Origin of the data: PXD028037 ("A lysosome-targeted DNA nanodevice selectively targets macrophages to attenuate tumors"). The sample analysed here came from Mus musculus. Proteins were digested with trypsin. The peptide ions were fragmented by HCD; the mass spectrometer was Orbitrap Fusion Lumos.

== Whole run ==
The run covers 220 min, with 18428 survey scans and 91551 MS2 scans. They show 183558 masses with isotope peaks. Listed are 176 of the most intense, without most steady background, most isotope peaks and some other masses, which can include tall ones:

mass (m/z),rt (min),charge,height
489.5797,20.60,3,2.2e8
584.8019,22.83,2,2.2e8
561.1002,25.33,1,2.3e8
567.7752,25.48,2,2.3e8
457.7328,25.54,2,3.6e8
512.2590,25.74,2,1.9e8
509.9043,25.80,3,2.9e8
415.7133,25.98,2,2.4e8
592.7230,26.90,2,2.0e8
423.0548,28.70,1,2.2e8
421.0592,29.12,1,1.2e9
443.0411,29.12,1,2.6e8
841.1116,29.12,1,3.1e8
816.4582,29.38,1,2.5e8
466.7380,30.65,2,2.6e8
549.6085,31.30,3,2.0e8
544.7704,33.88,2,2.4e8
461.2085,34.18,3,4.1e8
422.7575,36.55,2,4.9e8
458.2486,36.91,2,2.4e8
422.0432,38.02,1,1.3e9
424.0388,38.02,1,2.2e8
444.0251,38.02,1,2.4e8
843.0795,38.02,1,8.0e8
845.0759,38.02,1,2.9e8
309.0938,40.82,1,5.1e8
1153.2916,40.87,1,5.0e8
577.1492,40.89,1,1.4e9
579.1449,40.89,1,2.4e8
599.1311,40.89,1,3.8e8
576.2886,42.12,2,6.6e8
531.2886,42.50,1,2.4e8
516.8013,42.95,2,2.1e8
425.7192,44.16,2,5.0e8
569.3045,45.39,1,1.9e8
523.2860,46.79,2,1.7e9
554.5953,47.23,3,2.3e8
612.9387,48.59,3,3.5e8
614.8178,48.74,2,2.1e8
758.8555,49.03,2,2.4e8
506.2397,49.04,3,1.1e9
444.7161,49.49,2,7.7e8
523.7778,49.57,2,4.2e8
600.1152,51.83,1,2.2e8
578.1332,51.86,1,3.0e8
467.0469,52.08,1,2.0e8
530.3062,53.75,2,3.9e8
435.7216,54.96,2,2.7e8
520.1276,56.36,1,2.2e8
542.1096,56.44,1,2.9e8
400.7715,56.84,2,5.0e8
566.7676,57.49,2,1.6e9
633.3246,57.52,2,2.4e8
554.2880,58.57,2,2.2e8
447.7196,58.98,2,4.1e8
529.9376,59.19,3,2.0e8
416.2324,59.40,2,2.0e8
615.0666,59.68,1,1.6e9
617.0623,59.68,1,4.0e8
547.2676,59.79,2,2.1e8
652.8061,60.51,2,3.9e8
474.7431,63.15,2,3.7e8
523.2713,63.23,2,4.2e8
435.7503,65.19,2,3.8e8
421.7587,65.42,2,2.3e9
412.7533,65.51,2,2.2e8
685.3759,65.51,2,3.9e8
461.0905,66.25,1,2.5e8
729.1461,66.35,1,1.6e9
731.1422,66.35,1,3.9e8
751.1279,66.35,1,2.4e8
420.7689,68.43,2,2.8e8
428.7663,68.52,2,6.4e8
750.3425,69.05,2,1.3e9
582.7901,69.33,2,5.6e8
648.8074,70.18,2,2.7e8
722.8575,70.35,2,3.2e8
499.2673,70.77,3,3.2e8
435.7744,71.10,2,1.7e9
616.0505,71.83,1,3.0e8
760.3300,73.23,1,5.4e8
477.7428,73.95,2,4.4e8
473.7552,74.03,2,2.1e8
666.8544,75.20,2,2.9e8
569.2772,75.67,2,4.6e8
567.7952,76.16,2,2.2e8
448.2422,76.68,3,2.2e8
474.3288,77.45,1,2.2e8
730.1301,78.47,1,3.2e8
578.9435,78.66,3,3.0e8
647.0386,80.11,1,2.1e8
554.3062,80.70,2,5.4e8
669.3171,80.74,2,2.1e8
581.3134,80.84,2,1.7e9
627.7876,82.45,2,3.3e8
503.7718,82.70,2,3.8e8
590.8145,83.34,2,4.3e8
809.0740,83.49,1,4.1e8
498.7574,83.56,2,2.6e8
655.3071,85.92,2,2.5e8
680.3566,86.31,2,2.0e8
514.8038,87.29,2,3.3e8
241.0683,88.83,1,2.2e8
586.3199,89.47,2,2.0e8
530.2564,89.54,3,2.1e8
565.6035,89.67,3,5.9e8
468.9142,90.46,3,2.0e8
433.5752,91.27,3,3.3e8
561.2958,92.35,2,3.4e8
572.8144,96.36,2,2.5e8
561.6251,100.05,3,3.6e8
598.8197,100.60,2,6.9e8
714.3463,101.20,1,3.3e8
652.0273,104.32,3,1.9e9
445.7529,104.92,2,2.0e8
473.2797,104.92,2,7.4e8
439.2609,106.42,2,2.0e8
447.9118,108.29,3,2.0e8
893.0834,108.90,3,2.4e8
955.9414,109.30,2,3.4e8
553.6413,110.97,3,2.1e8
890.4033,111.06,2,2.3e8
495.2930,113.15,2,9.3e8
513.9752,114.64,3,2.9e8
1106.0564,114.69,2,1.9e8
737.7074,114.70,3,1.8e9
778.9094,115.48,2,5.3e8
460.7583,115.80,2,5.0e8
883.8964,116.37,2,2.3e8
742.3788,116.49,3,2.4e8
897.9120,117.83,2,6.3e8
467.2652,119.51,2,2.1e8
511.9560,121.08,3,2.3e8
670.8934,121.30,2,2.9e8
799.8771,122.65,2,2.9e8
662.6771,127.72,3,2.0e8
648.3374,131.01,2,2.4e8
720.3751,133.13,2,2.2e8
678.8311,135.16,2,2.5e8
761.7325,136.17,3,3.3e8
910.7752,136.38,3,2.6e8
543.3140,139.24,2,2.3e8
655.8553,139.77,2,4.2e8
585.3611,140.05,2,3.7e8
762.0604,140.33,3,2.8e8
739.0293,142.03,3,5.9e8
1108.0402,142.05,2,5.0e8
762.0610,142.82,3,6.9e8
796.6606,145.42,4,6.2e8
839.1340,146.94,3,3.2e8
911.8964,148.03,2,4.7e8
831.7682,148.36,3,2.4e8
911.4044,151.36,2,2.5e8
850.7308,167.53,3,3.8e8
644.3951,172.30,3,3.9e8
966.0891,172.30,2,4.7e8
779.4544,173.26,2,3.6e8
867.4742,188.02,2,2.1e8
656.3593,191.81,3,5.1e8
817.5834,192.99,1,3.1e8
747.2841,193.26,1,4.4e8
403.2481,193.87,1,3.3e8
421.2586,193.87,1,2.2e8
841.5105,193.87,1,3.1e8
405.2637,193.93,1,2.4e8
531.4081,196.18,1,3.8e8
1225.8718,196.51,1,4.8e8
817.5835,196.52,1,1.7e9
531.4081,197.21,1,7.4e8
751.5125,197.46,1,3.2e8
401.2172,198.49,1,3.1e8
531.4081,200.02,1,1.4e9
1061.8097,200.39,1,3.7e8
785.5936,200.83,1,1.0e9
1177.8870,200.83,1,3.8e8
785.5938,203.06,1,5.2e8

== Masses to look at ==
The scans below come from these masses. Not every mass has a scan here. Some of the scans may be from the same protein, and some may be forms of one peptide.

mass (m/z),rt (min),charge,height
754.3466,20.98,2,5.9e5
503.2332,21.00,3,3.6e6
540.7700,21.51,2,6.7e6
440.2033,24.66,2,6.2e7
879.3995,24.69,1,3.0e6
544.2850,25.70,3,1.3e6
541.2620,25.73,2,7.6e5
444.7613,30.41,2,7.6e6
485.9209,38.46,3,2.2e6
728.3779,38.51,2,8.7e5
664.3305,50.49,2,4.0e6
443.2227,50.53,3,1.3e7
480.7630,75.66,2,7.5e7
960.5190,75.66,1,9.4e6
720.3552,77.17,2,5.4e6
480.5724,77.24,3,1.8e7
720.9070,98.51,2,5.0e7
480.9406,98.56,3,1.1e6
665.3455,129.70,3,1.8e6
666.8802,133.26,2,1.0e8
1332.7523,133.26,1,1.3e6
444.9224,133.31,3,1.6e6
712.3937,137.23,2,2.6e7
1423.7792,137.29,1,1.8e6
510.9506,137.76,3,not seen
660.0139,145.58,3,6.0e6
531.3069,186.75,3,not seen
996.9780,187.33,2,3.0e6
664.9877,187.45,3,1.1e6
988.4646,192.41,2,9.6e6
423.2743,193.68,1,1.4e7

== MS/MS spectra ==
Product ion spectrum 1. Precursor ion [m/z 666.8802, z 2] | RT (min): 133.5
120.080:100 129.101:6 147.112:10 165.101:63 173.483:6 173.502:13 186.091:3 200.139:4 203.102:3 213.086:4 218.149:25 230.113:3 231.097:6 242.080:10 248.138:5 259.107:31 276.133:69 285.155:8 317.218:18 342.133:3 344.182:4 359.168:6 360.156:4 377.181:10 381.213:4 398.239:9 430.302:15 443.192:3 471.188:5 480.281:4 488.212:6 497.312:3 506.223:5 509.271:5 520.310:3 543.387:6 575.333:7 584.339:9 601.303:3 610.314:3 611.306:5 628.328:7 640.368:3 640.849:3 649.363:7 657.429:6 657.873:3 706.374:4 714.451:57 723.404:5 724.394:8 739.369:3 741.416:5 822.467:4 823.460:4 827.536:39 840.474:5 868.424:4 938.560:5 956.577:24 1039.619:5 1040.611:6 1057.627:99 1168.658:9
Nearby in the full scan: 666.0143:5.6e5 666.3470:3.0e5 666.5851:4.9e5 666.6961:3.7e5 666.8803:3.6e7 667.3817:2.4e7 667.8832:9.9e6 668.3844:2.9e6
Peptide matches:
- FQTELGNLLVAK (0.99)
Source protein: Guanylate-binding protein 2 (Gbp2, Q9Z0E6)
Assignments: 120.080 (immonium F), 1057.627 (y10), 276.133 (b2), 714.451 (y7), 827.536 (y8), 259.107 (b2-NH3), 218.149 (y2), 956.577 (y9), 317.218 (y3), 430.302 (y4), 377.181 (b3), 147.112 (y1), 584.339 (y11-H2O++), 398.239 (LGNL internal), 285.155 (LGN internal), 129.101 (y1-H2O), 657.429 (y6), 231.097 (TE internal), 359.168 (b3-H2O), 488.212 (b4-H2O), 543.387 (y5), 938.560 (y9-H2O), 1039.619 (y10-H2O), 248.138 (a2), 506.223 (b4), 213.086 (TE-H2O internal), 360.156 (b3-NH3), 344.182 (TEL internal), 200.139 (y2-H2O), 520.310 (y10-H2O++), 230.113 (QT internal), 601.303 (b5-H2O), 657.873 (p-H2O++), 203.102 (TE-CO internal)

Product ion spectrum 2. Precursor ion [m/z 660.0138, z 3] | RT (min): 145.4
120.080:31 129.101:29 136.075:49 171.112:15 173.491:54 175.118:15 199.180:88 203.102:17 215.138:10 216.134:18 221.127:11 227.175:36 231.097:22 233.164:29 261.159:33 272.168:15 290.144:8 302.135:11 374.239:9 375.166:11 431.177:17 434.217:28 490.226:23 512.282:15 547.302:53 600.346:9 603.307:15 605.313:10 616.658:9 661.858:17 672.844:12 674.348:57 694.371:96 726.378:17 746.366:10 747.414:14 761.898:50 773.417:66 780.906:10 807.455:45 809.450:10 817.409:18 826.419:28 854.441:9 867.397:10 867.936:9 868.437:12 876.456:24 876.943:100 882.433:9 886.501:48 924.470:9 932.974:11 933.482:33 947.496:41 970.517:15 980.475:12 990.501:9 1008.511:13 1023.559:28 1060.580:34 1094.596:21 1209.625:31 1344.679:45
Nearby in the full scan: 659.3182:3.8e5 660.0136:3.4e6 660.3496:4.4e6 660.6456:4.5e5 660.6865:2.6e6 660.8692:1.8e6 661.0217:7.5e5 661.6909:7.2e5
Peptide matches:
- LGTFSKPGGYYLFLQMR (0.99)
Source protein: Guanylate-binding protein 2 (Gbp2, Q9Z0E6)
Assignments: 694.371 (y5), 547.302 (y4), 136.075 (immonium Y), 807.455 (y6), 1344.679 (y11), 120.080 (immonium F), 434.217 (y3), 171.112 (b2), 175.118 (y1), 970.517 (y7), 1008.511 (b10), 672.844 (y11++), 375.166 (PGGY internal), 932.974 (y16++), 990.501 (b10-H2O), 924.470 (y16-NH3++)
Probably mixed in: ILTEAEIDAHLVALAERD [z=3] - 227.175 (b2), 290.144 (y2), 490.226 (y4), 603.307 (y5), 674.348 (y6), 773.417 (y7), 886.501 (y8), 1023.559 (y9), 1094.596 (y10), 1209.625 (y11)

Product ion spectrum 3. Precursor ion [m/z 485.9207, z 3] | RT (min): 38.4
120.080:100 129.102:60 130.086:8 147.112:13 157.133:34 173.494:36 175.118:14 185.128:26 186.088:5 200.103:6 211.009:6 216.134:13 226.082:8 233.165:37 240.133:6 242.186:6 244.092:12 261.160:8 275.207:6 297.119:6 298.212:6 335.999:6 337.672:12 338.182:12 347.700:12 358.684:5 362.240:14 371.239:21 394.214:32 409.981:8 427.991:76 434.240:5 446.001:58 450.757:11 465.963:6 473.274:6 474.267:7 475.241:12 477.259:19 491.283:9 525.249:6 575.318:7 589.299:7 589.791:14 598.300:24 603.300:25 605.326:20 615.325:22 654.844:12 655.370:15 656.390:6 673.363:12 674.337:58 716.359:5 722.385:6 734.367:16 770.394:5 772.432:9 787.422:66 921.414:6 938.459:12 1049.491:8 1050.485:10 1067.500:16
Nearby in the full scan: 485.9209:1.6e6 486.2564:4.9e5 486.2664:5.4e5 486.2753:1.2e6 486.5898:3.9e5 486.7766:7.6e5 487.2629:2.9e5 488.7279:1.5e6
Peptide matches:
- FLKEGFENESKK (0.99)
Source protein: Guanylate-binding protein 2 (Gbp2, Q9Z0E6)
Assignments: 120.080 (immonium F), 129.102 (y1-H2O), 233.165 (a2), 598.300 (y10++), 605.326 (y5), 1067.500 (y9), 734.367 (y6), 362.240 (y3), 589.791 (y10-NH3++), 147.112 (y1), 938.459 (y8), 654.844 (y11++), 1050.485 (y9-H2O isotope), 491.283 (y4), 261.160 (b2), 130.086 (y1-NH3), 1049.491 (y9-H2O), 589.299 (y10-H2O++), 575.318 (b5), 722.385 (b6), 525.249 (y9-H2O++), 275.207 (y2), 473.274 (y4-H2O), 358.684 (y6-H2O++), 716.359 (y6-H2O)
Probably mixed in: ALLAQHYR [z=2] - 175.118 (y1), 185.128 (b2), 298.212 (b3), 338.182 (y2), 475.241 (y3), 603.300 (y4), 674.337 (y5), 787.422 (y6)

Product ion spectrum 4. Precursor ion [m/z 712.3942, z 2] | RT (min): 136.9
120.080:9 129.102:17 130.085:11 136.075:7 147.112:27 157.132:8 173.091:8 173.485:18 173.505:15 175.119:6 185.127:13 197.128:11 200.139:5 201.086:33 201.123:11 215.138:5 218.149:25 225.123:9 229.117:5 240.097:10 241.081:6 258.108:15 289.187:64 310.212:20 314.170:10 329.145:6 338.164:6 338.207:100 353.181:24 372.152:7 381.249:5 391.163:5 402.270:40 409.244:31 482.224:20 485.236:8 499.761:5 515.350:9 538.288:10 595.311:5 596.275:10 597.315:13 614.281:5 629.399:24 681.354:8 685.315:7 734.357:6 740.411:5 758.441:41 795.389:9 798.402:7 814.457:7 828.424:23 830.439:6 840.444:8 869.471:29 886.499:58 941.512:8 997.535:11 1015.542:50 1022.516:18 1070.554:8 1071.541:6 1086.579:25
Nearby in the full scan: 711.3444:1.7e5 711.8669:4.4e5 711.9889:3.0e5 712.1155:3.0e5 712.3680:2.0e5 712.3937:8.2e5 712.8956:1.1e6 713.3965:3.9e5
Peptide matches:
- (-17.03)-QLLAEQENIIAAK (0.99)
Source protein: Guanylate-binding protein 2 (Gbp2, Q9Z0E6)
Assignments: 338.207 (b3), 289.187 (y3), 886.499 (y8), 1015.542 (y9), 758.441 (y7), 402.270 (y4), 201.086 (AE internal), 409.244 (b4), 869.471 (y8-NH3), 147.112 (y1), 1086.579 (y10), 218.149 (y2), 629.399 (y6), 310.212 (a3), 1022.516 (b9), 129.102 (y1-H2O), 258.108 (EQ internal), 185.127 (LA internal), 201.123 (y2-NH3), 130.085 (y1-NH3), 997.535 (y9-H2O), 197.128 (a2), 240.097 (EQ-H2O internal), 314.170 (LAE internal), 538.288 (b5), 795.389 (b7), 225.123 (b2), 515.350 (y5), 173.091 (AE-CO internal), 157.132 (LA-CO internal), 485.236 (QENI internal), 372.152 (QEN internal), 329.145 (AEQ internal), 200.139 (y2-H2O), 499.761 (y9-NH3++), 381.249 (a4)

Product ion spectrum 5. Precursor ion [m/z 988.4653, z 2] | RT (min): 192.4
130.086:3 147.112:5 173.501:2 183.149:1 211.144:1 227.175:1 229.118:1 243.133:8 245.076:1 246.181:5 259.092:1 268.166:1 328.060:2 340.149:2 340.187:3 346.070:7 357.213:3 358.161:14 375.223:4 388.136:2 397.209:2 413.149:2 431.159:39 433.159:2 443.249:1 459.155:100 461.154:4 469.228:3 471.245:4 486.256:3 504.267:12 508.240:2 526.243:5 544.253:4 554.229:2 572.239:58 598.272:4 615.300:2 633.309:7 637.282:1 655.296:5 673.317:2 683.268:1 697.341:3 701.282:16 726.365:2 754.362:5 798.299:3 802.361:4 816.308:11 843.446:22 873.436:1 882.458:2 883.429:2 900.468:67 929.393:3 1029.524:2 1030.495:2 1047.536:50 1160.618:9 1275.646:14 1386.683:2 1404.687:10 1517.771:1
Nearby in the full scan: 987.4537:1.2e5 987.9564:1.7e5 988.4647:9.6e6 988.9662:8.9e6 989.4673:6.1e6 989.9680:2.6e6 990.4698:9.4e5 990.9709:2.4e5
Peptide matches:
- C(+39.99)SDLLEDIFGPLEEEVK (0.70)
Source protein: Guanylate-binding protein 2 (Gbp2, Q9Z0E6), if the peptide is right
Assignments: 459.155 (b4), 900.468 (y8), 572.239 (b5), 1047.536 (y9), 431.159 (a4), 843.446 (y7), 701.282 (b6), 1275.646 (y11), 358.161 (LED internal), 504.267 (y4), 816.308 (b7), 1404.687 (y12), 1160.618 (y10), 243.133 (LE internal), 633.309 (y5), 346.070 (b3), 147.112 (y1), 246.181 (y2), 471.245 (DLLE internal), 598.272 (PLEEE internal), 375.223 (y3), 357.213 (y3-H2O), 929.393 (b8), 340.187 (PLE internal), 486.256 (y4-H2O), 130.086 (y1-NH3), 469.228 (PLEE internal), 697.341 (PLEEEV internal), 798.299 (b7-H2O), 397.209 (GPLE internal), 882.458 (y8-H2O), 328.060 (b3-H2O), 340.149 (LED-H2O internal), 388.136 (EEE internal), 1386.683 (y12-H2O), 554.229 (b5-H2O), 615.300 (y5-H2O), 1029.524 (y9-H2O), 227.175 (LL internal), 1517.771 (y13), 683.268 (b6-H2O), 183.149 (PL-CO internal), 259.092 (EE internal), 229.118 (DL internal), 245.076 (ED internal), 211.144 (PL internal), 268.166 (GPL internal)

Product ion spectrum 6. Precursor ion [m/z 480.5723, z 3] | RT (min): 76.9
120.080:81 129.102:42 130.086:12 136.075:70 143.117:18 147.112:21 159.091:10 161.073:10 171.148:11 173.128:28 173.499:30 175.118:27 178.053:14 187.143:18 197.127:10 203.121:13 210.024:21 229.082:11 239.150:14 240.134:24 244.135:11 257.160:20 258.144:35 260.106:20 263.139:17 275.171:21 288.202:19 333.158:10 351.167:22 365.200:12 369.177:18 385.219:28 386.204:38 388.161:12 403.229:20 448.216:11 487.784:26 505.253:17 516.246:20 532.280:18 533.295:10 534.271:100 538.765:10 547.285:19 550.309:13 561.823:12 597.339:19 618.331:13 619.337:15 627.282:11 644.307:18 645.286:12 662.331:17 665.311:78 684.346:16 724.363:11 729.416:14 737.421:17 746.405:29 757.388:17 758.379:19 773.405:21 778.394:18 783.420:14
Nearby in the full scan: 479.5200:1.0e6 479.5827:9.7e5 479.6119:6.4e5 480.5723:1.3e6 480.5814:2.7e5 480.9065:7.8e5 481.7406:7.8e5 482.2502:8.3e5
Peptide matches:
- QKEFELMMQQK (0.99)
Source protein: Guanylate-binding protein 2 (Gbp2, Q9Z0E6)
Assignments: 534.271 (y4), 120.080 (b2-H2O++), 665.311 (y5), 129.102 (y1-H2O), 386.204 (b3), 258.144 (y2-NH3), 385.219 (y3-H2O), 240.134 (b2-NH3), 147.112 (y1), 275.171 (y2), 516.246 (b4-NH3), 260.106 (MQ internal), 257.160 (b2), 403.229 (y3), 758.379 (b6-NH3), 778.394 (y6), 369.177 (b3-NH3), 644.307 (b5-H2O), 757.388 (b6-H2O), 239.150 (b2-H2O), 130.086 (y1-NH3), 645.286 (b5-NH3), 333.158 (y5++)

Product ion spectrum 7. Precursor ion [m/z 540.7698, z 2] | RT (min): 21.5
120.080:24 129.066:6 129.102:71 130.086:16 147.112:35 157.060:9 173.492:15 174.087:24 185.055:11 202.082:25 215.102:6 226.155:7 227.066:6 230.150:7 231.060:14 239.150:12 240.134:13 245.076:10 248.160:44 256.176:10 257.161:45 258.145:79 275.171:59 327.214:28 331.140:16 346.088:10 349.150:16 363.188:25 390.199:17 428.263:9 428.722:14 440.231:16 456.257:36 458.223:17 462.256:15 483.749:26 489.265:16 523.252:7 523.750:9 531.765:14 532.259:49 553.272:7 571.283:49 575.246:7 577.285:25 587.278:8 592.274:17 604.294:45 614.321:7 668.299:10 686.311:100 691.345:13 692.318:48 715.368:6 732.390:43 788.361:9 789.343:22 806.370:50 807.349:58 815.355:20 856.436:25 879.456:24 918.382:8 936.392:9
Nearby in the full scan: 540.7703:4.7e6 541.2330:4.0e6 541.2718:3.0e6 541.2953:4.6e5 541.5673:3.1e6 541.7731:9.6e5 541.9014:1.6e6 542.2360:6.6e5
Peptide matches:
- NSFKDVDQK (0.99)
Source protein: Guanylate-binding protein 2 (Gbp2, Q9Z0E6) (or a close relative)
Assignments: 258.145 (y2-NH3), 129.102 (y1-H2O), 275.171 (y2), 806.370 (b7), 532.259 (p-NH3++), 257.161 (y2-H2O), 604.294 (y5), 732.390 (y6), 147.112 (y1), 483.749 (y8++), 202.082 (b2), 174.087 (a2), 120.080 (immonium F), 879.456 (y7), 789.343 (b7-NH3), 592.274 (b5), 390.199 (y3), 458.223 (KDVD internal), 331.140 (b3-H2O), 130.086 (y1-NH3), 349.150 (b3), 489.265 (y4), 440.231 (y7++), 531.765 (p-H2O++), 691.345 (b6), 185.055 (b2-NH3), 788.361 (b7-H2O), 575.246 (b5-NH3), 715.368 (y6-NH3), 215.102 (DV internal)
Probably mixed in: RVAEDDEDDDVDTK [z=3] - 248.160 (y2), 256.176 (b2), 327.214 (b3), 363.188 (y3), 456.257 (b4), 462.256 (y4), 571.283 (b5), 577.285 (y5), 686.311 (b6), 815.355 (b7)

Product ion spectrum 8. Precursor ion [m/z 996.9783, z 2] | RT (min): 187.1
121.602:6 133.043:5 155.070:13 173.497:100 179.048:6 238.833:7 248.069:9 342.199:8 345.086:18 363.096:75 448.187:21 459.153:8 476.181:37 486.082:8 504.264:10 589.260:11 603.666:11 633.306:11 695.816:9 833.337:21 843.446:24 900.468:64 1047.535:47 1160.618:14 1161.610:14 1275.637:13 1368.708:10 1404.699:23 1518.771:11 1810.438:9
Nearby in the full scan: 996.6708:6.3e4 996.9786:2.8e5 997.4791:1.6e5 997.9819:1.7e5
Peptide matches:
- C(+57.02)SDLLEDIFGPLEEEVK (0.99)
Source protein: Guanylate-binding protein 2 (Gbp2, Q9Z0E6)
Assignments: 363.096 (b3), 900.468 (y8), 1047.535 (y9), 476.181 (b4), 843.446 (y7), 1404.699 (y12), 833.337 (b7), 448.187 (a4), 345.086 (b3-H2O), 1160.618 (y10), 1275.637 (y11), 589.260 (b5), 633.306 (y5), 504.264 (y4), 248.069 (b2), 342.199 (DLL internal), 133.043 (a1)

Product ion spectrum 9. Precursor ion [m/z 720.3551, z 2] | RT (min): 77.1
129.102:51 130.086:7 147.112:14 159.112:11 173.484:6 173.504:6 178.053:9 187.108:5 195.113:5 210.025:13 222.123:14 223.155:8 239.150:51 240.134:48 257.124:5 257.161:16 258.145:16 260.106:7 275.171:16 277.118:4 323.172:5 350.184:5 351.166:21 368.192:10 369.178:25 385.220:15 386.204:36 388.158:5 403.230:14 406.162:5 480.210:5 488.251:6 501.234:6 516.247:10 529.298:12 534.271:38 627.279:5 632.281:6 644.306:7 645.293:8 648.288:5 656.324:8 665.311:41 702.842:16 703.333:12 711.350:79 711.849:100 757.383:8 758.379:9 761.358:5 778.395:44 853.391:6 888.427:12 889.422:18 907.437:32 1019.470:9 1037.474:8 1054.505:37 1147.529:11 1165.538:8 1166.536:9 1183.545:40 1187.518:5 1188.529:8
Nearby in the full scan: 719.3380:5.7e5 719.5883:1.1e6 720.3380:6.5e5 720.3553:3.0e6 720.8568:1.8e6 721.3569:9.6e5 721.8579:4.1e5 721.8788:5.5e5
Same neutral mass as scan 6, in a different charge state and at about the same time. Recurring here: that scan's b2, b3, y1, y2, y3, y4, y5 and y6.
Peptide matches:
- QKEFELMMQQK (0.99)
Source protein: Guanylate-binding protein 2 (Gbp2, Q9Z0E6)
Assignments: 711.849 (p-H2O++ isotope), 711.350 (p-H2O++), 129.102 (y1-H2O), 239.150 (b2-H2O), 240.134 (b2-NH3), 778.395 (y6), 665.311 (y5), 1183.545 (y9), 534.271 (y4), 1054.505 (y8), 386.204 (b3), 907.437 (y7), 369.178 (b3-NH3), 257.161 (b2), 275.171 (y2), 258.145 (y2-NH3), 385.220 (y3-H2O), 403.230 (y3), 147.112 (y1), 888.427 (b7-H2O), 1147.529 (b9-H2O), 368.192 (b3-H2O), 516.247 (b4-NH3), 1019.470 (b8-H2O), 758.379 (b6-NH3), 1166.536 (b9 isotope), 656.324 (y10++), 1165.538 (b9), 1037.474 (b8), 757.383 (b6-H2O), 645.293 (b5-NH3), 260.106 (MQ internal), 644.306 (b5-H2O), 130.086 (y1-NH3), 406.162 (EFE internal), 257.124 (QQ internal), 648.288 (y5-NH3), 277.118 (EF internal)

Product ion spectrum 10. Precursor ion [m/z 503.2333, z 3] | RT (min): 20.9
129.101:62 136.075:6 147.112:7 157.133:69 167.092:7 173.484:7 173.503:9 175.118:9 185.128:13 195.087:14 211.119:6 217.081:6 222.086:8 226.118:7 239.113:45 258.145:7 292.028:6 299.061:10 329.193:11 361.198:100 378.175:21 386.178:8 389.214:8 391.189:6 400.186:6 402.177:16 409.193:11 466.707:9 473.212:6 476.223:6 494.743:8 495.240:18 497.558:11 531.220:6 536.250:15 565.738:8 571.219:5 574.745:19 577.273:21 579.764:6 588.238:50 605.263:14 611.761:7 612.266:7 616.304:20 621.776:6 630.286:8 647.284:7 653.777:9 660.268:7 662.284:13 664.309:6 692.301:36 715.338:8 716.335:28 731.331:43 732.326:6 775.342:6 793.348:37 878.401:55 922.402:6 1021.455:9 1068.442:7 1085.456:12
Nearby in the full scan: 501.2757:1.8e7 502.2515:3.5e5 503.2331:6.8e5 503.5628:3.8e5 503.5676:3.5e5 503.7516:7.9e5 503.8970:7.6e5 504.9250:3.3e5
Peptide matches:
- AITHYEEQM(+15.99)NQK (0.99)
Source protein: Guanylate-binding protein 2 (Gbp2, Q9Z0E6)
Assignments: 157.133 (a2), 129.101 (y1-H2O), 793.348 (y6), 402.177 (THY internal), 536.250 (y4), 185.128 (b2), 662.284 (y10++), 1085.456 (y8), 497.558 (p-NH3+++), 653.777 (y10-NH3++), 1021.455 (y8-CH4SO), 715.338 (b6), 389.214 (y3), 630.286 (y10-CH4SO++), 147.112 (y1), 612.266 (y9++ isotope), 258.145 (y2-NH3), 611.761 (y9++), 1068.442 (y8-NH3), 647.284 (y5-NH3), 775.342 (y6-H2O), 531.220 (THYE internal), 136.075 (immonium Y), 579.764 (y9-CH4SO++), 922.402 (y7), 664.309 (y5)

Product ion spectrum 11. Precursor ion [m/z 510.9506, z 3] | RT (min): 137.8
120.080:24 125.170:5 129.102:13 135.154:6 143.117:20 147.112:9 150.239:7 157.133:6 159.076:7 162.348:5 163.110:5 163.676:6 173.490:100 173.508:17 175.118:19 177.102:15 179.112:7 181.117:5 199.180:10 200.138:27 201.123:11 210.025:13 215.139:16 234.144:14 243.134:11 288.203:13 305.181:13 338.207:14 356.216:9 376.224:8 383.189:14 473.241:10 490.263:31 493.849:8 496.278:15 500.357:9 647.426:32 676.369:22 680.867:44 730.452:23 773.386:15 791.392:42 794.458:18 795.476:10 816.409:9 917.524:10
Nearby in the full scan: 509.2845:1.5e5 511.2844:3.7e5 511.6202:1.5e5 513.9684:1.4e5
Peptide matches:
- ELLLSAIDSVNAASK (0.99)
Source protein: 28S rRNA (cytosine-C(5))-methyltransferase (Nop2, Q922K7)
Assignments: 791.392 (y8), 490.263 (y5), 676.369 (y7), 215.139 (a2), 773.386 (y8-H2O), 338.207 (b3-H2O), 234.144 (y2), 129.102 (y1-H2O), 305.181 (y3), 243.134 (b2), 473.241 (y5-NH3), 356.216 (b3), 147.112 (y1), 376.224 (y4)

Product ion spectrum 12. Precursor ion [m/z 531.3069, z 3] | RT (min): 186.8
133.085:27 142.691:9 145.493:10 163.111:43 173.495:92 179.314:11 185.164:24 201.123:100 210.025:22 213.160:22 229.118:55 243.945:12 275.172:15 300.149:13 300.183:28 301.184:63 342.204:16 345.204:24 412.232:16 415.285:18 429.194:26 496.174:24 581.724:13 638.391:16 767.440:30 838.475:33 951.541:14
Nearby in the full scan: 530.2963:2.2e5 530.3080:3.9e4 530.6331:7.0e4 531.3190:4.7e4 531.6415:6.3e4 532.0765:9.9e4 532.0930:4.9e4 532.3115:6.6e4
Peptide matches:
- DLLVEALAEILHQK (0.99)
Source protein: Protein DOP1B (Dop1b, Q3UHQ6)
Assignments: 201.123 (a2), 229.118 (b2), 838.475 (y7), 767.440 (y6), 638.391 (y5), 412.232 (y3), 342.204 (b3), 275.172 (y2)

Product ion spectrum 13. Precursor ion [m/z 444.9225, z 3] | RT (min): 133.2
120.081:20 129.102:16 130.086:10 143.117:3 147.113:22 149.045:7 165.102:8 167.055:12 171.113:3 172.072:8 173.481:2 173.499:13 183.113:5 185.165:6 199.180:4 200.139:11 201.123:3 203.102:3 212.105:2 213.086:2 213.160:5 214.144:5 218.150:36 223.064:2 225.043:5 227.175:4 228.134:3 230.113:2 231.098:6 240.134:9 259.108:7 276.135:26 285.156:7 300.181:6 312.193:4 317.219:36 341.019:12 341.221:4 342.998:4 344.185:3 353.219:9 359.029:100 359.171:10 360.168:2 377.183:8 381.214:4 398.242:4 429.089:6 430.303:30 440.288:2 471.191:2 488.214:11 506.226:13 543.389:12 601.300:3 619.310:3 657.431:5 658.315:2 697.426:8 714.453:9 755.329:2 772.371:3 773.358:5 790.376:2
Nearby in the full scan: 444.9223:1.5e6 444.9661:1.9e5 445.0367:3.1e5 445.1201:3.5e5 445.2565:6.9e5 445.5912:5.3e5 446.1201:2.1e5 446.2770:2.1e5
Same neutral mass as scan 1, at another charge and at about the same time. The peaks in common include scan 1's b4, y1, y2, y3, y4, y5, y6 and y7.
Peptide matches:
- FQTELGNLLVAK (0.99)
Source protein: Guanylate-binding protein 2 (Gbp2, Q9Z0E6)
Assignments: 218.150 (y2), 317.219 (y3), 430.303 (y4), 276.135 (b2), 147.113 (y1), 120.081 (immonium F), 129.102 (y1-H2O), 506.226 (b4), 543.389 (y5), 200.139 (y2-H2O), 488.214 (b4-H2O), 359.171 (b3-H2O), 130.086 (y1-NH3), 714.453 (y7), 377.183 (b3), 697.426 (y7-NH3), 172.072 (GN internal), 259.108 (b2-NH3), 285.156 (LGN internal), 231.098 (TE internal), 185.165 (LV-CO internal), 657.431 (y6), 213.160 (LV internal), 227.175 (LL internal), 341.221 (NLL internal), 199.180 (LL-CO internal), 398.242 (LGNL internal), 344.185 (TEL internal), 601.300 (b5-H2O), 171.113 (LG internal), 143.117 (LG-CO internal), 619.310 (b5), 203.102 (TE-CO internal), 772.371 (b7-H2O), 228.134 (NL internal), 201.123 (y2-NH3), 213.086 (TE-H2O internal), 658.315 (b6-H2O), 790.376 (b7), 230.113 (QT internal), 212.105 (QT-H2O internal), 440.288 (NLLV internal)

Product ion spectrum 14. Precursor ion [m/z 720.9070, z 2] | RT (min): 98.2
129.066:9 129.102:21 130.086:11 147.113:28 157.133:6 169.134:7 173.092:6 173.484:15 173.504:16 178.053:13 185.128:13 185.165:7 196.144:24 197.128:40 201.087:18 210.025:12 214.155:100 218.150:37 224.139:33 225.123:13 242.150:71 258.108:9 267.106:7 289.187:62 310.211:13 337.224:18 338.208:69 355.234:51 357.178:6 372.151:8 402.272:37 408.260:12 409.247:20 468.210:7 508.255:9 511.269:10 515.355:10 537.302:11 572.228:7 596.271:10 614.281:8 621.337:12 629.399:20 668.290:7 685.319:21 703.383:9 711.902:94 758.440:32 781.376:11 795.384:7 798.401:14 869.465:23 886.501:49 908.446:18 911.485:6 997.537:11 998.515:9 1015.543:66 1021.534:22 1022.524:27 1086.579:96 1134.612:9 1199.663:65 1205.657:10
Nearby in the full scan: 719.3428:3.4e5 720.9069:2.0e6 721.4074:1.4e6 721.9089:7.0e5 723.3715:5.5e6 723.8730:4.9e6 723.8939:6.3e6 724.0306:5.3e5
Compared with scan 4, this peptide measures about 17.03 Da heavier. Recurring here: scan 4's y3, y4, y5, y6, y7, y8, y9 and y10. Shifted by that mass: scan 4's b2 to 242.150, b3 to 355.234.
Peptide matches:
- QLLAEQENIIAAK (0.99)
Source protein: Guanylate-binding protein 2 (Gbp2, Q9Z0E6)
Assignments: 214.155 (a2), 1086.579 (y10), 711.902 (p-H2O++), 242.150 (b2), 338.208 (b3-NH3), 1015.543 (y9), 1199.663 (y11), 289.187 (y3), 355.234 (b3), 886.501 (y8), 218.150 (y2), 402.272 (y4), 224.139 (b2-H2O), 758.440 (y7), 147.113 (y1), 1022.524 (b9-NH3), 1021.534 (b9-H2O), 129.102 (y1-H2O), 409.247 (b4-NH3), 629.399 (y6), 201.087 (AE internal), 908.446 (b8-H2O), 337.224 (b3-H2O), 185.128 (LA internal), 225.123 (b2-NH3), 408.260 (b4-H2O), 997.537 (y9-H2O), 537.302 (b5-H2O), 130.086 (y1-NH3), 515.355 (y5), 1205.657 (b11-H2O), 258.108 (EQ internal), 1134.612 (b10-H2O), 998.515 (y9-NH3), 372.151 (QEN internal), 795.384 (b7-NH3), 357.178 (ENI internal), 157.133 (LA-CO internal), 173.092 (AE-CO internal)

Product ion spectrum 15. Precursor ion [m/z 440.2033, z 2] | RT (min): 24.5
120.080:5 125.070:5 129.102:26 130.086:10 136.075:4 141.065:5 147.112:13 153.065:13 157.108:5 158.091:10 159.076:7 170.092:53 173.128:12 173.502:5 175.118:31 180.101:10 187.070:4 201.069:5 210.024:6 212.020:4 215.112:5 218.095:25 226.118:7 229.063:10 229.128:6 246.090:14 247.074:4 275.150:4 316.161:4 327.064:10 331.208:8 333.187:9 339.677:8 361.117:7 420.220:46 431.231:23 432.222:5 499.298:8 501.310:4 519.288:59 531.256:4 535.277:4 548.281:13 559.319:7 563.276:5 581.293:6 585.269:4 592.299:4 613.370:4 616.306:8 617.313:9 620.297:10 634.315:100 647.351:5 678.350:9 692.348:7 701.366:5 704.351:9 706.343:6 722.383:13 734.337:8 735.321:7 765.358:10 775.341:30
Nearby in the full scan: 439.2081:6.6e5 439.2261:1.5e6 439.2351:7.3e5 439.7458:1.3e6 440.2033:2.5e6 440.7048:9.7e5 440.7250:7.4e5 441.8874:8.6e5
Peptide matches:
- NMDVSSAR (0.99)
Source protein: Guanylate-binding protein 2 (Gbp2, Q9Z0E6)
Assignments: 634.315 (y6), 519.288 (y5), 420.220 (y4), 175.118 (y1), 218.095 (a2), 246.090 (b2), 229.063 (b2-NH3), 765.358 (y7), 158.091 (y1-NH3), 333.187 (y3), 616.306 (y6-H2O), 361.117 (b3), 159.076 (SA internal), 229.128 (y2-NH3), 157.108 (y1-H2O), 141.065 (SA-H2O internal), 316.161 (y3-NH3), 247.074 (MD internal)

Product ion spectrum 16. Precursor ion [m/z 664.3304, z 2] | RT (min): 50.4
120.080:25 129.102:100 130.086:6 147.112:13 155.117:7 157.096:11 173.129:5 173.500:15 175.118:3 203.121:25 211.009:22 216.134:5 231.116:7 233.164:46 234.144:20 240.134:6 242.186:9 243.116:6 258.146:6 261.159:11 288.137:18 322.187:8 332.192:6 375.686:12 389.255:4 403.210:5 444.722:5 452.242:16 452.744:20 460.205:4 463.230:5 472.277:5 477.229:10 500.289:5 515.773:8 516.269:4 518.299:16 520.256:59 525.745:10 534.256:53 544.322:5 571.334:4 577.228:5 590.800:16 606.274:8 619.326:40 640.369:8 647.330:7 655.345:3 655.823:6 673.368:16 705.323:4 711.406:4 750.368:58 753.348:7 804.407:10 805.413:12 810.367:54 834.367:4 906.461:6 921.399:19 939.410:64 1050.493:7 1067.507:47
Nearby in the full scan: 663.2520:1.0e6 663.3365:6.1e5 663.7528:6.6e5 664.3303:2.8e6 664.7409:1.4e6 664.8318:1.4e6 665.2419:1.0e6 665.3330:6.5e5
Against scan 3, the neutral mass is about 128.09 Da lighter. The peaks in common include that scan's b2 and y1. Shifted by that mass: scan 3's y3 to 234.144 (y2 here), y5 to 477.229 (y4 here), y6 to 606.274 (y5 here), y8 to 810.367 (y7 here), y9 to 939.410 (y8 here).
Peptide matches:
- FLKEGFENESK (0.99)
Source protein: Guanylate-binding protein 2 (Gbp2, Q9Z0E6)
Assignments: 129.102 (y1-H2O), 939.410 (y8), 810.367 (y7), 534.256 (y9++), 1067.507 (y9), 233.164 (a2), 120.080 (immonium F), 234.144 (y2), 921.399 (y8-H2O), 590.800 (y10++), 518.299 (b4), 147.112 (y1), 261.159 (b2), 525.745 (y9-NH3++), 477.229 (y4), 242.186 (LK internal), 606.274 (y5), 753.348 (y6), 1050.493 (y9-NH3), 130.086 (y1-NH3), 655.823 (p-NH3++), 240.134 (KE-H2O internal), 258.146 (KE internal), 216.134 (y2-H2O), 500.289 (b4-H2O), 389.255 (b3), 460.205 (y4-NH3)

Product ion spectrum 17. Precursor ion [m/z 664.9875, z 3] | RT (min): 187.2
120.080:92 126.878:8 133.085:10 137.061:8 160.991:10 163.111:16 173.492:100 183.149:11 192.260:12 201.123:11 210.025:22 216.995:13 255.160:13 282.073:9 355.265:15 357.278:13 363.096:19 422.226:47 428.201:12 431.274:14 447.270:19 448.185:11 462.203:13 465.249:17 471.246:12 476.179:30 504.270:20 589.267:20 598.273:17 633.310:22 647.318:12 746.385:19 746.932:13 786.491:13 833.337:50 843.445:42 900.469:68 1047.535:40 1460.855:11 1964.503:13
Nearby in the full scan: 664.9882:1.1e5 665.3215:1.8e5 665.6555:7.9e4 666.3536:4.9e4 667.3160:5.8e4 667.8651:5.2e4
Same neutral mass as scan 8, at another charge and at about the same time. Recurring here: scan 8's b4, b5, b7, y4, y5, y7, y8 and y9.
Peptide matches:
- C(+57.02)SDLLEDIFGPLEEEVK (0.99)
Source protein: Guanylate-binding protein 2 (Gbp2, Q9Z0E6)
Assignments: 120.080 (immonium F), 900.469 (y8), 833.337 (b7), 422.226 (y7++), 843.445 (y7), 1047.535 (y9), 476.179 (b4), 633.310 (y5), 589.267 (b5), 504.270 (y4), 363.096 (b3), 746.385 (y6), 598.273 (PLEEE internal), 471.246 (DLLE internal), 448.185 (a4)

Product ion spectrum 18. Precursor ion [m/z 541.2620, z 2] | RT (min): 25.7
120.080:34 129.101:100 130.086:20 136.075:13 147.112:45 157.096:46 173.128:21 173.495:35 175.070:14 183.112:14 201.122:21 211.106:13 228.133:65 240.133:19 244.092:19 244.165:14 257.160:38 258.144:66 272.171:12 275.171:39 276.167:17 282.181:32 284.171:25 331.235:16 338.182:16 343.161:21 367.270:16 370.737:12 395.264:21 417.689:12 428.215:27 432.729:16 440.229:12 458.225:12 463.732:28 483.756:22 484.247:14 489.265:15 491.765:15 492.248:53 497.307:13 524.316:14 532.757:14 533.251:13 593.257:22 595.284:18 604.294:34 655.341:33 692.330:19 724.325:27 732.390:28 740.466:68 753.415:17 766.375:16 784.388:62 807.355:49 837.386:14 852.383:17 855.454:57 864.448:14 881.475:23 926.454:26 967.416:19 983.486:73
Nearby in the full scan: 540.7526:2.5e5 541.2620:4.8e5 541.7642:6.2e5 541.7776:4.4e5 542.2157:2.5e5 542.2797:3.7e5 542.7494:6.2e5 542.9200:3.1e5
Against scan 7, the neutral mass is about 0.98 Da heavier. Shared peaks include that scan's y1, y2, y4, y5, y6, y7++ and y8++. Moved by the same mass: that scan's b5 to 593.257, b6 to 692.330, b7 to 807.355.
Peptide matches:
- N(+0.98)SFKDVDQK (0.98)
Source protein: Guanylate-binding protein 2 (Gbp2, Q9Z0E6) (or a close relative)
Assignments: 129.101 (y1-H2O), 258.144 (y2-NH3), 807.355 (b7), 147.112 (y1), 275.171 (y2), 257.160 (y2-H2O), 120.080 (immonium F), 604.294 (y5), 732.390 (y6), 483.756 (y8++), 593.257 (b5), 343.161 (VDQ internal), 130.086 (y1-NH3), 692.330 (b6), 489.265 (y4), 532.757 (p-NH3++), 175.070 (a2), 458.225 (KDVD internal), 440.229 (y7++)

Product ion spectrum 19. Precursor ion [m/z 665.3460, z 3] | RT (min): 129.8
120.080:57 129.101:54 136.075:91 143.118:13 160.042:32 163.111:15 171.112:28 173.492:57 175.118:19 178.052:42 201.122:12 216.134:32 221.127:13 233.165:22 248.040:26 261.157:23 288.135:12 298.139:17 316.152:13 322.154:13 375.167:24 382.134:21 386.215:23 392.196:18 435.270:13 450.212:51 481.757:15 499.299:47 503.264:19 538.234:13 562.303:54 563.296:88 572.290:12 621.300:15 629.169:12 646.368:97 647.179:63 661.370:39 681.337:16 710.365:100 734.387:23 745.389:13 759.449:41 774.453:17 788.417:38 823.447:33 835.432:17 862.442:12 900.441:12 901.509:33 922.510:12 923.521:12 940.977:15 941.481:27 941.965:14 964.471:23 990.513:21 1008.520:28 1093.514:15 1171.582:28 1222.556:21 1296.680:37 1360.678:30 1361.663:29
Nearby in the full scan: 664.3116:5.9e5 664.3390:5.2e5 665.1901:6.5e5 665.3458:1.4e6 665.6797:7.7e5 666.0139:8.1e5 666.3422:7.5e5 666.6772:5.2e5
Compared with scan 2, the neutral mass is about 16.00 Da heavier. The peaks in common include that scan's b2, b10 and y1. Shifted by that mass: that scan's y3 to 450.212, y4 to 563.296, y5 to 710.365, y6 to 823.447, y11 to 1360.678.
Peptide matches:
- LGTFSKPGGYYLFLQM(+15.99)R (0.99)
Source protein: Guanylate-binding protein 2 (Gbp2, Q9Z0E6)
Assignments: 710.365 (y5), 646.368 (y5-CH4SO), 136.075 (immonium Y), 563.296 (y4), 120.080 (immonium F), 450.212 (y3), 499.299 (y4-CH4SO), 759.449 (y6-CH4SO), 788.417 (b8), 1296.680 (y11-CH4SO), 823.447 (y6), 1360.678 (y11), 1171.582 (b11), 171.112 (b2), 1008.520 (b10), 941.481 (y16++ isotope), 375.167 (PGGY internal), 386.215 (y3-CH4SO), 990.513 (b10-H2O), 175.118 (y1), 940.977 (y16++), 322.154 (y2), 143.118 (a2), 923.521 (y7-CH4SO isotope), 922.510 (y7-CH4SO)
Probably mixed in: FRSETITEEELVGLMNK [z=3] - 261.157 (y2), 392.196 (y3), 562.303 (y5), 621.300 (b5), 661.370 (y6), 734.387 (b6), 774.453 (y7), 835.432 (b7), 964.471 (b8), 1093.514 (b9), 1222.556 (b10)

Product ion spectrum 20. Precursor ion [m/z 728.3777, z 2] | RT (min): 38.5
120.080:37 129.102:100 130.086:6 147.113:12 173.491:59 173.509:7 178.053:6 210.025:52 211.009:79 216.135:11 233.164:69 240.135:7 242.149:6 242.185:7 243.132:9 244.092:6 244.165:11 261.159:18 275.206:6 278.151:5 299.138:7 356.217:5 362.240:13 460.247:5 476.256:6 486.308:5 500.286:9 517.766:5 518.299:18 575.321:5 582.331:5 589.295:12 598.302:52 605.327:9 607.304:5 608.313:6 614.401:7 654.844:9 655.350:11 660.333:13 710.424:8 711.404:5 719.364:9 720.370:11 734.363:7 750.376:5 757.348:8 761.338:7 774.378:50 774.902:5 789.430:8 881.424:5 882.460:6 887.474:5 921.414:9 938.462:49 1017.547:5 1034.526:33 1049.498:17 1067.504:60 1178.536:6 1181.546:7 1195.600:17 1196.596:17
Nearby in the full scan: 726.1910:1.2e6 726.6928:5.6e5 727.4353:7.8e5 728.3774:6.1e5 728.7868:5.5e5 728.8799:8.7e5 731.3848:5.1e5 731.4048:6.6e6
Same neutral mass as scan 3, at another charge and at about the same time. Recurring here: scan 3's y2, y3, y5, y6, y8, y9, y10++ and y11++.
Peptide matches:
- FLKEGFENESKK (0.99)
Source protein: Guanylate-binding protein 2 (Gbp2, Q9Z0E6)
Assignments: 129.102 (y1-H2O), 233.164 (a2), 1067.504 (y9), 598.302 (y10++), 938.462 (y8), 120.080 (immonium F), 518.299 (b4), 261.159 (b2), 1196.596 (y10 isotope), 1049.498 (y9-H2O), 1195.600 (y10), 362.240 (y3), 147.113 (y1), 589.295 (y10-H2O++), 216.135 (SK internal), 655.350 (y11++ isotope), 654.844 (y11++), 719.364 (p-H2O++), 605.327 (y5), 500.286 (b4-H2O), 1181.546 (b10), 242.185 (LK internal), 734.363 (y6), 244.092 (EN internal), 275.206 (y2), 130.086 (y1-NH3), 575.321 (b5), 881.424 (y7)

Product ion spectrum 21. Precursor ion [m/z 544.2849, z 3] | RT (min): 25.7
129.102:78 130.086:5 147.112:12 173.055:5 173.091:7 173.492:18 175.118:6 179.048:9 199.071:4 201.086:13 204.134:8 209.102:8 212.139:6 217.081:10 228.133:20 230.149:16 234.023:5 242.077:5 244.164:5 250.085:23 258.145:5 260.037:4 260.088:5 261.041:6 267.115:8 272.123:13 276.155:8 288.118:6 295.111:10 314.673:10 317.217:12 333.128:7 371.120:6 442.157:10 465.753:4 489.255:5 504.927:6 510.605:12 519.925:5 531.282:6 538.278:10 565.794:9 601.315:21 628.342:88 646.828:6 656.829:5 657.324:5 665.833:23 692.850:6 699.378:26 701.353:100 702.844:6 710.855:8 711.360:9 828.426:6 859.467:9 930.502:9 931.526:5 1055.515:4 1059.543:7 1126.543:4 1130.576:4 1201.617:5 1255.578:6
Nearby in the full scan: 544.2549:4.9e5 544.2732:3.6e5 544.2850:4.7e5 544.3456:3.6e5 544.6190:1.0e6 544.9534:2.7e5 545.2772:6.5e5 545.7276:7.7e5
Peptide matches:
- TKAEAAEAANRELEK (0.99)
Source protein: Guanylate-binding protein 2 (Gbp2, Q9Z0E6)
Assignments: 701.353 (b7), 129.102 (y1-H2O), 665.833 (y12++), 601.315 (y11++), 230.149 (b2), 272.123 (AEA internal), 510.605 (y14+++), 147.112 (y1), 538.278 (p-H2O+++), 930.502 (y8), 859.467 (y7), 565.794 (y10++), 276.155 (y2), 1059.543 (y9), 212.139 (b2-H2O), 130.086 (y1-NH3), 258.145 (y2-H2O), 657.324 (y12-NH3++), 656.829 (y12-H2O++), 1201.617 (y11), 1130.576 (y10), 465.753 (y8++)

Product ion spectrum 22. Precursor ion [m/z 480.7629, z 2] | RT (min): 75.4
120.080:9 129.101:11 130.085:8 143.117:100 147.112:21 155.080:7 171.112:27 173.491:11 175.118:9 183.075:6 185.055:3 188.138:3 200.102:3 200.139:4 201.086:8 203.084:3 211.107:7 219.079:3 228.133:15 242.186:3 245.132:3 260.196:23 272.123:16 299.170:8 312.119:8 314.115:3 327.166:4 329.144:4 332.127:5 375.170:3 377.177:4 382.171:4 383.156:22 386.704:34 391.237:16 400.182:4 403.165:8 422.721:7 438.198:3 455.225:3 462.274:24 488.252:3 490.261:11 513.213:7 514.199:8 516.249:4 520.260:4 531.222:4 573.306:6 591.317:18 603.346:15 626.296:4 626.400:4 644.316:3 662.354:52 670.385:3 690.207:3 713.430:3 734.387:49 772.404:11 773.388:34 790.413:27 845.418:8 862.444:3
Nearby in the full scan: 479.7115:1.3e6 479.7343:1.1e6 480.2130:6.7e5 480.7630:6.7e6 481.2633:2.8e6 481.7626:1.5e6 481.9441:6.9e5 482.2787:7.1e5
Peptide matches:
- GLQAEAMLK (0.99)
Source protein: Guanylate-binding protein 2 (Gbp2, Q9Z0E6)
Assignments: 143.117 (a2), 662.354 (y6), 386.704 (y7-H2O++), 773.388 (y7-NH3), 790.413 (y7), 171.112 (b2), 462.274 (y4), 260.196 (y2), 147.112 (y1), 591.317 (y5), 391.237 (y3), 272.123 (AEA internal), 772.404 (y7-H2O), 129.101 (y1-H2O), 299.170 (b3), 403.165 (AEAM internal), 201.086 (AE internal), 130.085 (y1-NH3), 573.306 (y5-H2O), 183.075 (AE-H2O internal), 332.127 (EAM internal), 329.144 (QAE internal), 400.182 (QAEA internal), 200.102 (QA internal), 245.132 (ML internal), 203.084 (AM internal), 242.186 (y2-H2O), 314.115 (EAM-H2O internal)

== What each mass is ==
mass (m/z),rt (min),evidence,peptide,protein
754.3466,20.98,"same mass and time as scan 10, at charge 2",AITHYEEQM(+15.99)NQK,Gbp2
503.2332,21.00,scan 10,AITHYEEQM(+15.99)NQK,Gbp2
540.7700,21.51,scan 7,NSFKDVDQK,Gbp2 (or a close relative)
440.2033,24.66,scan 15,NMDVSSAR,Gbp2
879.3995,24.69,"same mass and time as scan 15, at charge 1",NMDVSSAR,Gbp2
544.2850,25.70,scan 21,TKAEAAEAANRELEK,Gbp2
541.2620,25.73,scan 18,N(+0.98)SFKDVDQK,Gbp2 (or a close relative)
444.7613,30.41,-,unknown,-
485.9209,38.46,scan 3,FLKEGFENESKK,Gbp2
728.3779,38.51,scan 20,FLKEGFENESKK,Gbp2
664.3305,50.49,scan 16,FLKEGFENESK,Gbp2
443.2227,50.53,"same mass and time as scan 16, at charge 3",FLKEGFENESK,Gbp2
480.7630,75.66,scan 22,GLQAEAMLK,Gbp2
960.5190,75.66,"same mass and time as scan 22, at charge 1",GLQAEAMLK,Gbp2
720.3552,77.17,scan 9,QKEFELMMQQK,Gbp2
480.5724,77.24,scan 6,QKEFELMMQQK,Gbp2
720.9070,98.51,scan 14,QLLAEQENIIAAK,Gbp2
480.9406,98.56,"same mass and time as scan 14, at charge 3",QLLAEQENIIAAK,Gbp2
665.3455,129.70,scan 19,LGTFSKPGGYYLFLQM(+15.99)R,Gbp2
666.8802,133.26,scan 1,FQTELGNLLVAK,Gbp2
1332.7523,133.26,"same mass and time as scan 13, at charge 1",FQTELGNLLVAK,Gbp2
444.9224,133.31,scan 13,FQTELGNLLVAK,Gbp2
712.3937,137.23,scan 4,(-17.03)-QLLAEQENIIAAK,Gbp2
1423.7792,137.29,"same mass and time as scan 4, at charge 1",(-17.03)-QLLAEQENIIAAK,Gbp2
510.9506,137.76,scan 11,ELLLSAIDSVNAASK,Nop2
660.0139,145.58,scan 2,LGTFSKPGGYYLFLQMR,Gbp2
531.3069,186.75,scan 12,DLLVEALAEILHQK,Dop1b
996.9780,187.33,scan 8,C(+57.02)SDLLEDIFGPLEEEVK,Gbp2
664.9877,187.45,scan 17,C(+57.02)SDLLEDIFGPLEEEVK,Gbp2
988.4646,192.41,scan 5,C(+39.99)SDLLEDIFGPLEEEVK (uncertain),"Gbp2, if the peptide is right"
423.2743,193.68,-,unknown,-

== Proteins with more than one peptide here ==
- Scans 1, 2, 3, 4, 6, 7, 8, 9, 10, 13, 14, 15, 16, 17, 18, 19, 20, 21 and 22: 12 peptides of Guanylate-binding protein 2 (Gbp2, Q9Z0E6). These scans cover residues 329-340, 369-389, 397-438, 452-460, 492-506, 508-518, 539-551 and 558-569 of its 589 residues. 1 of the peptides could also come from a close relative. Scan 5 may belong here too.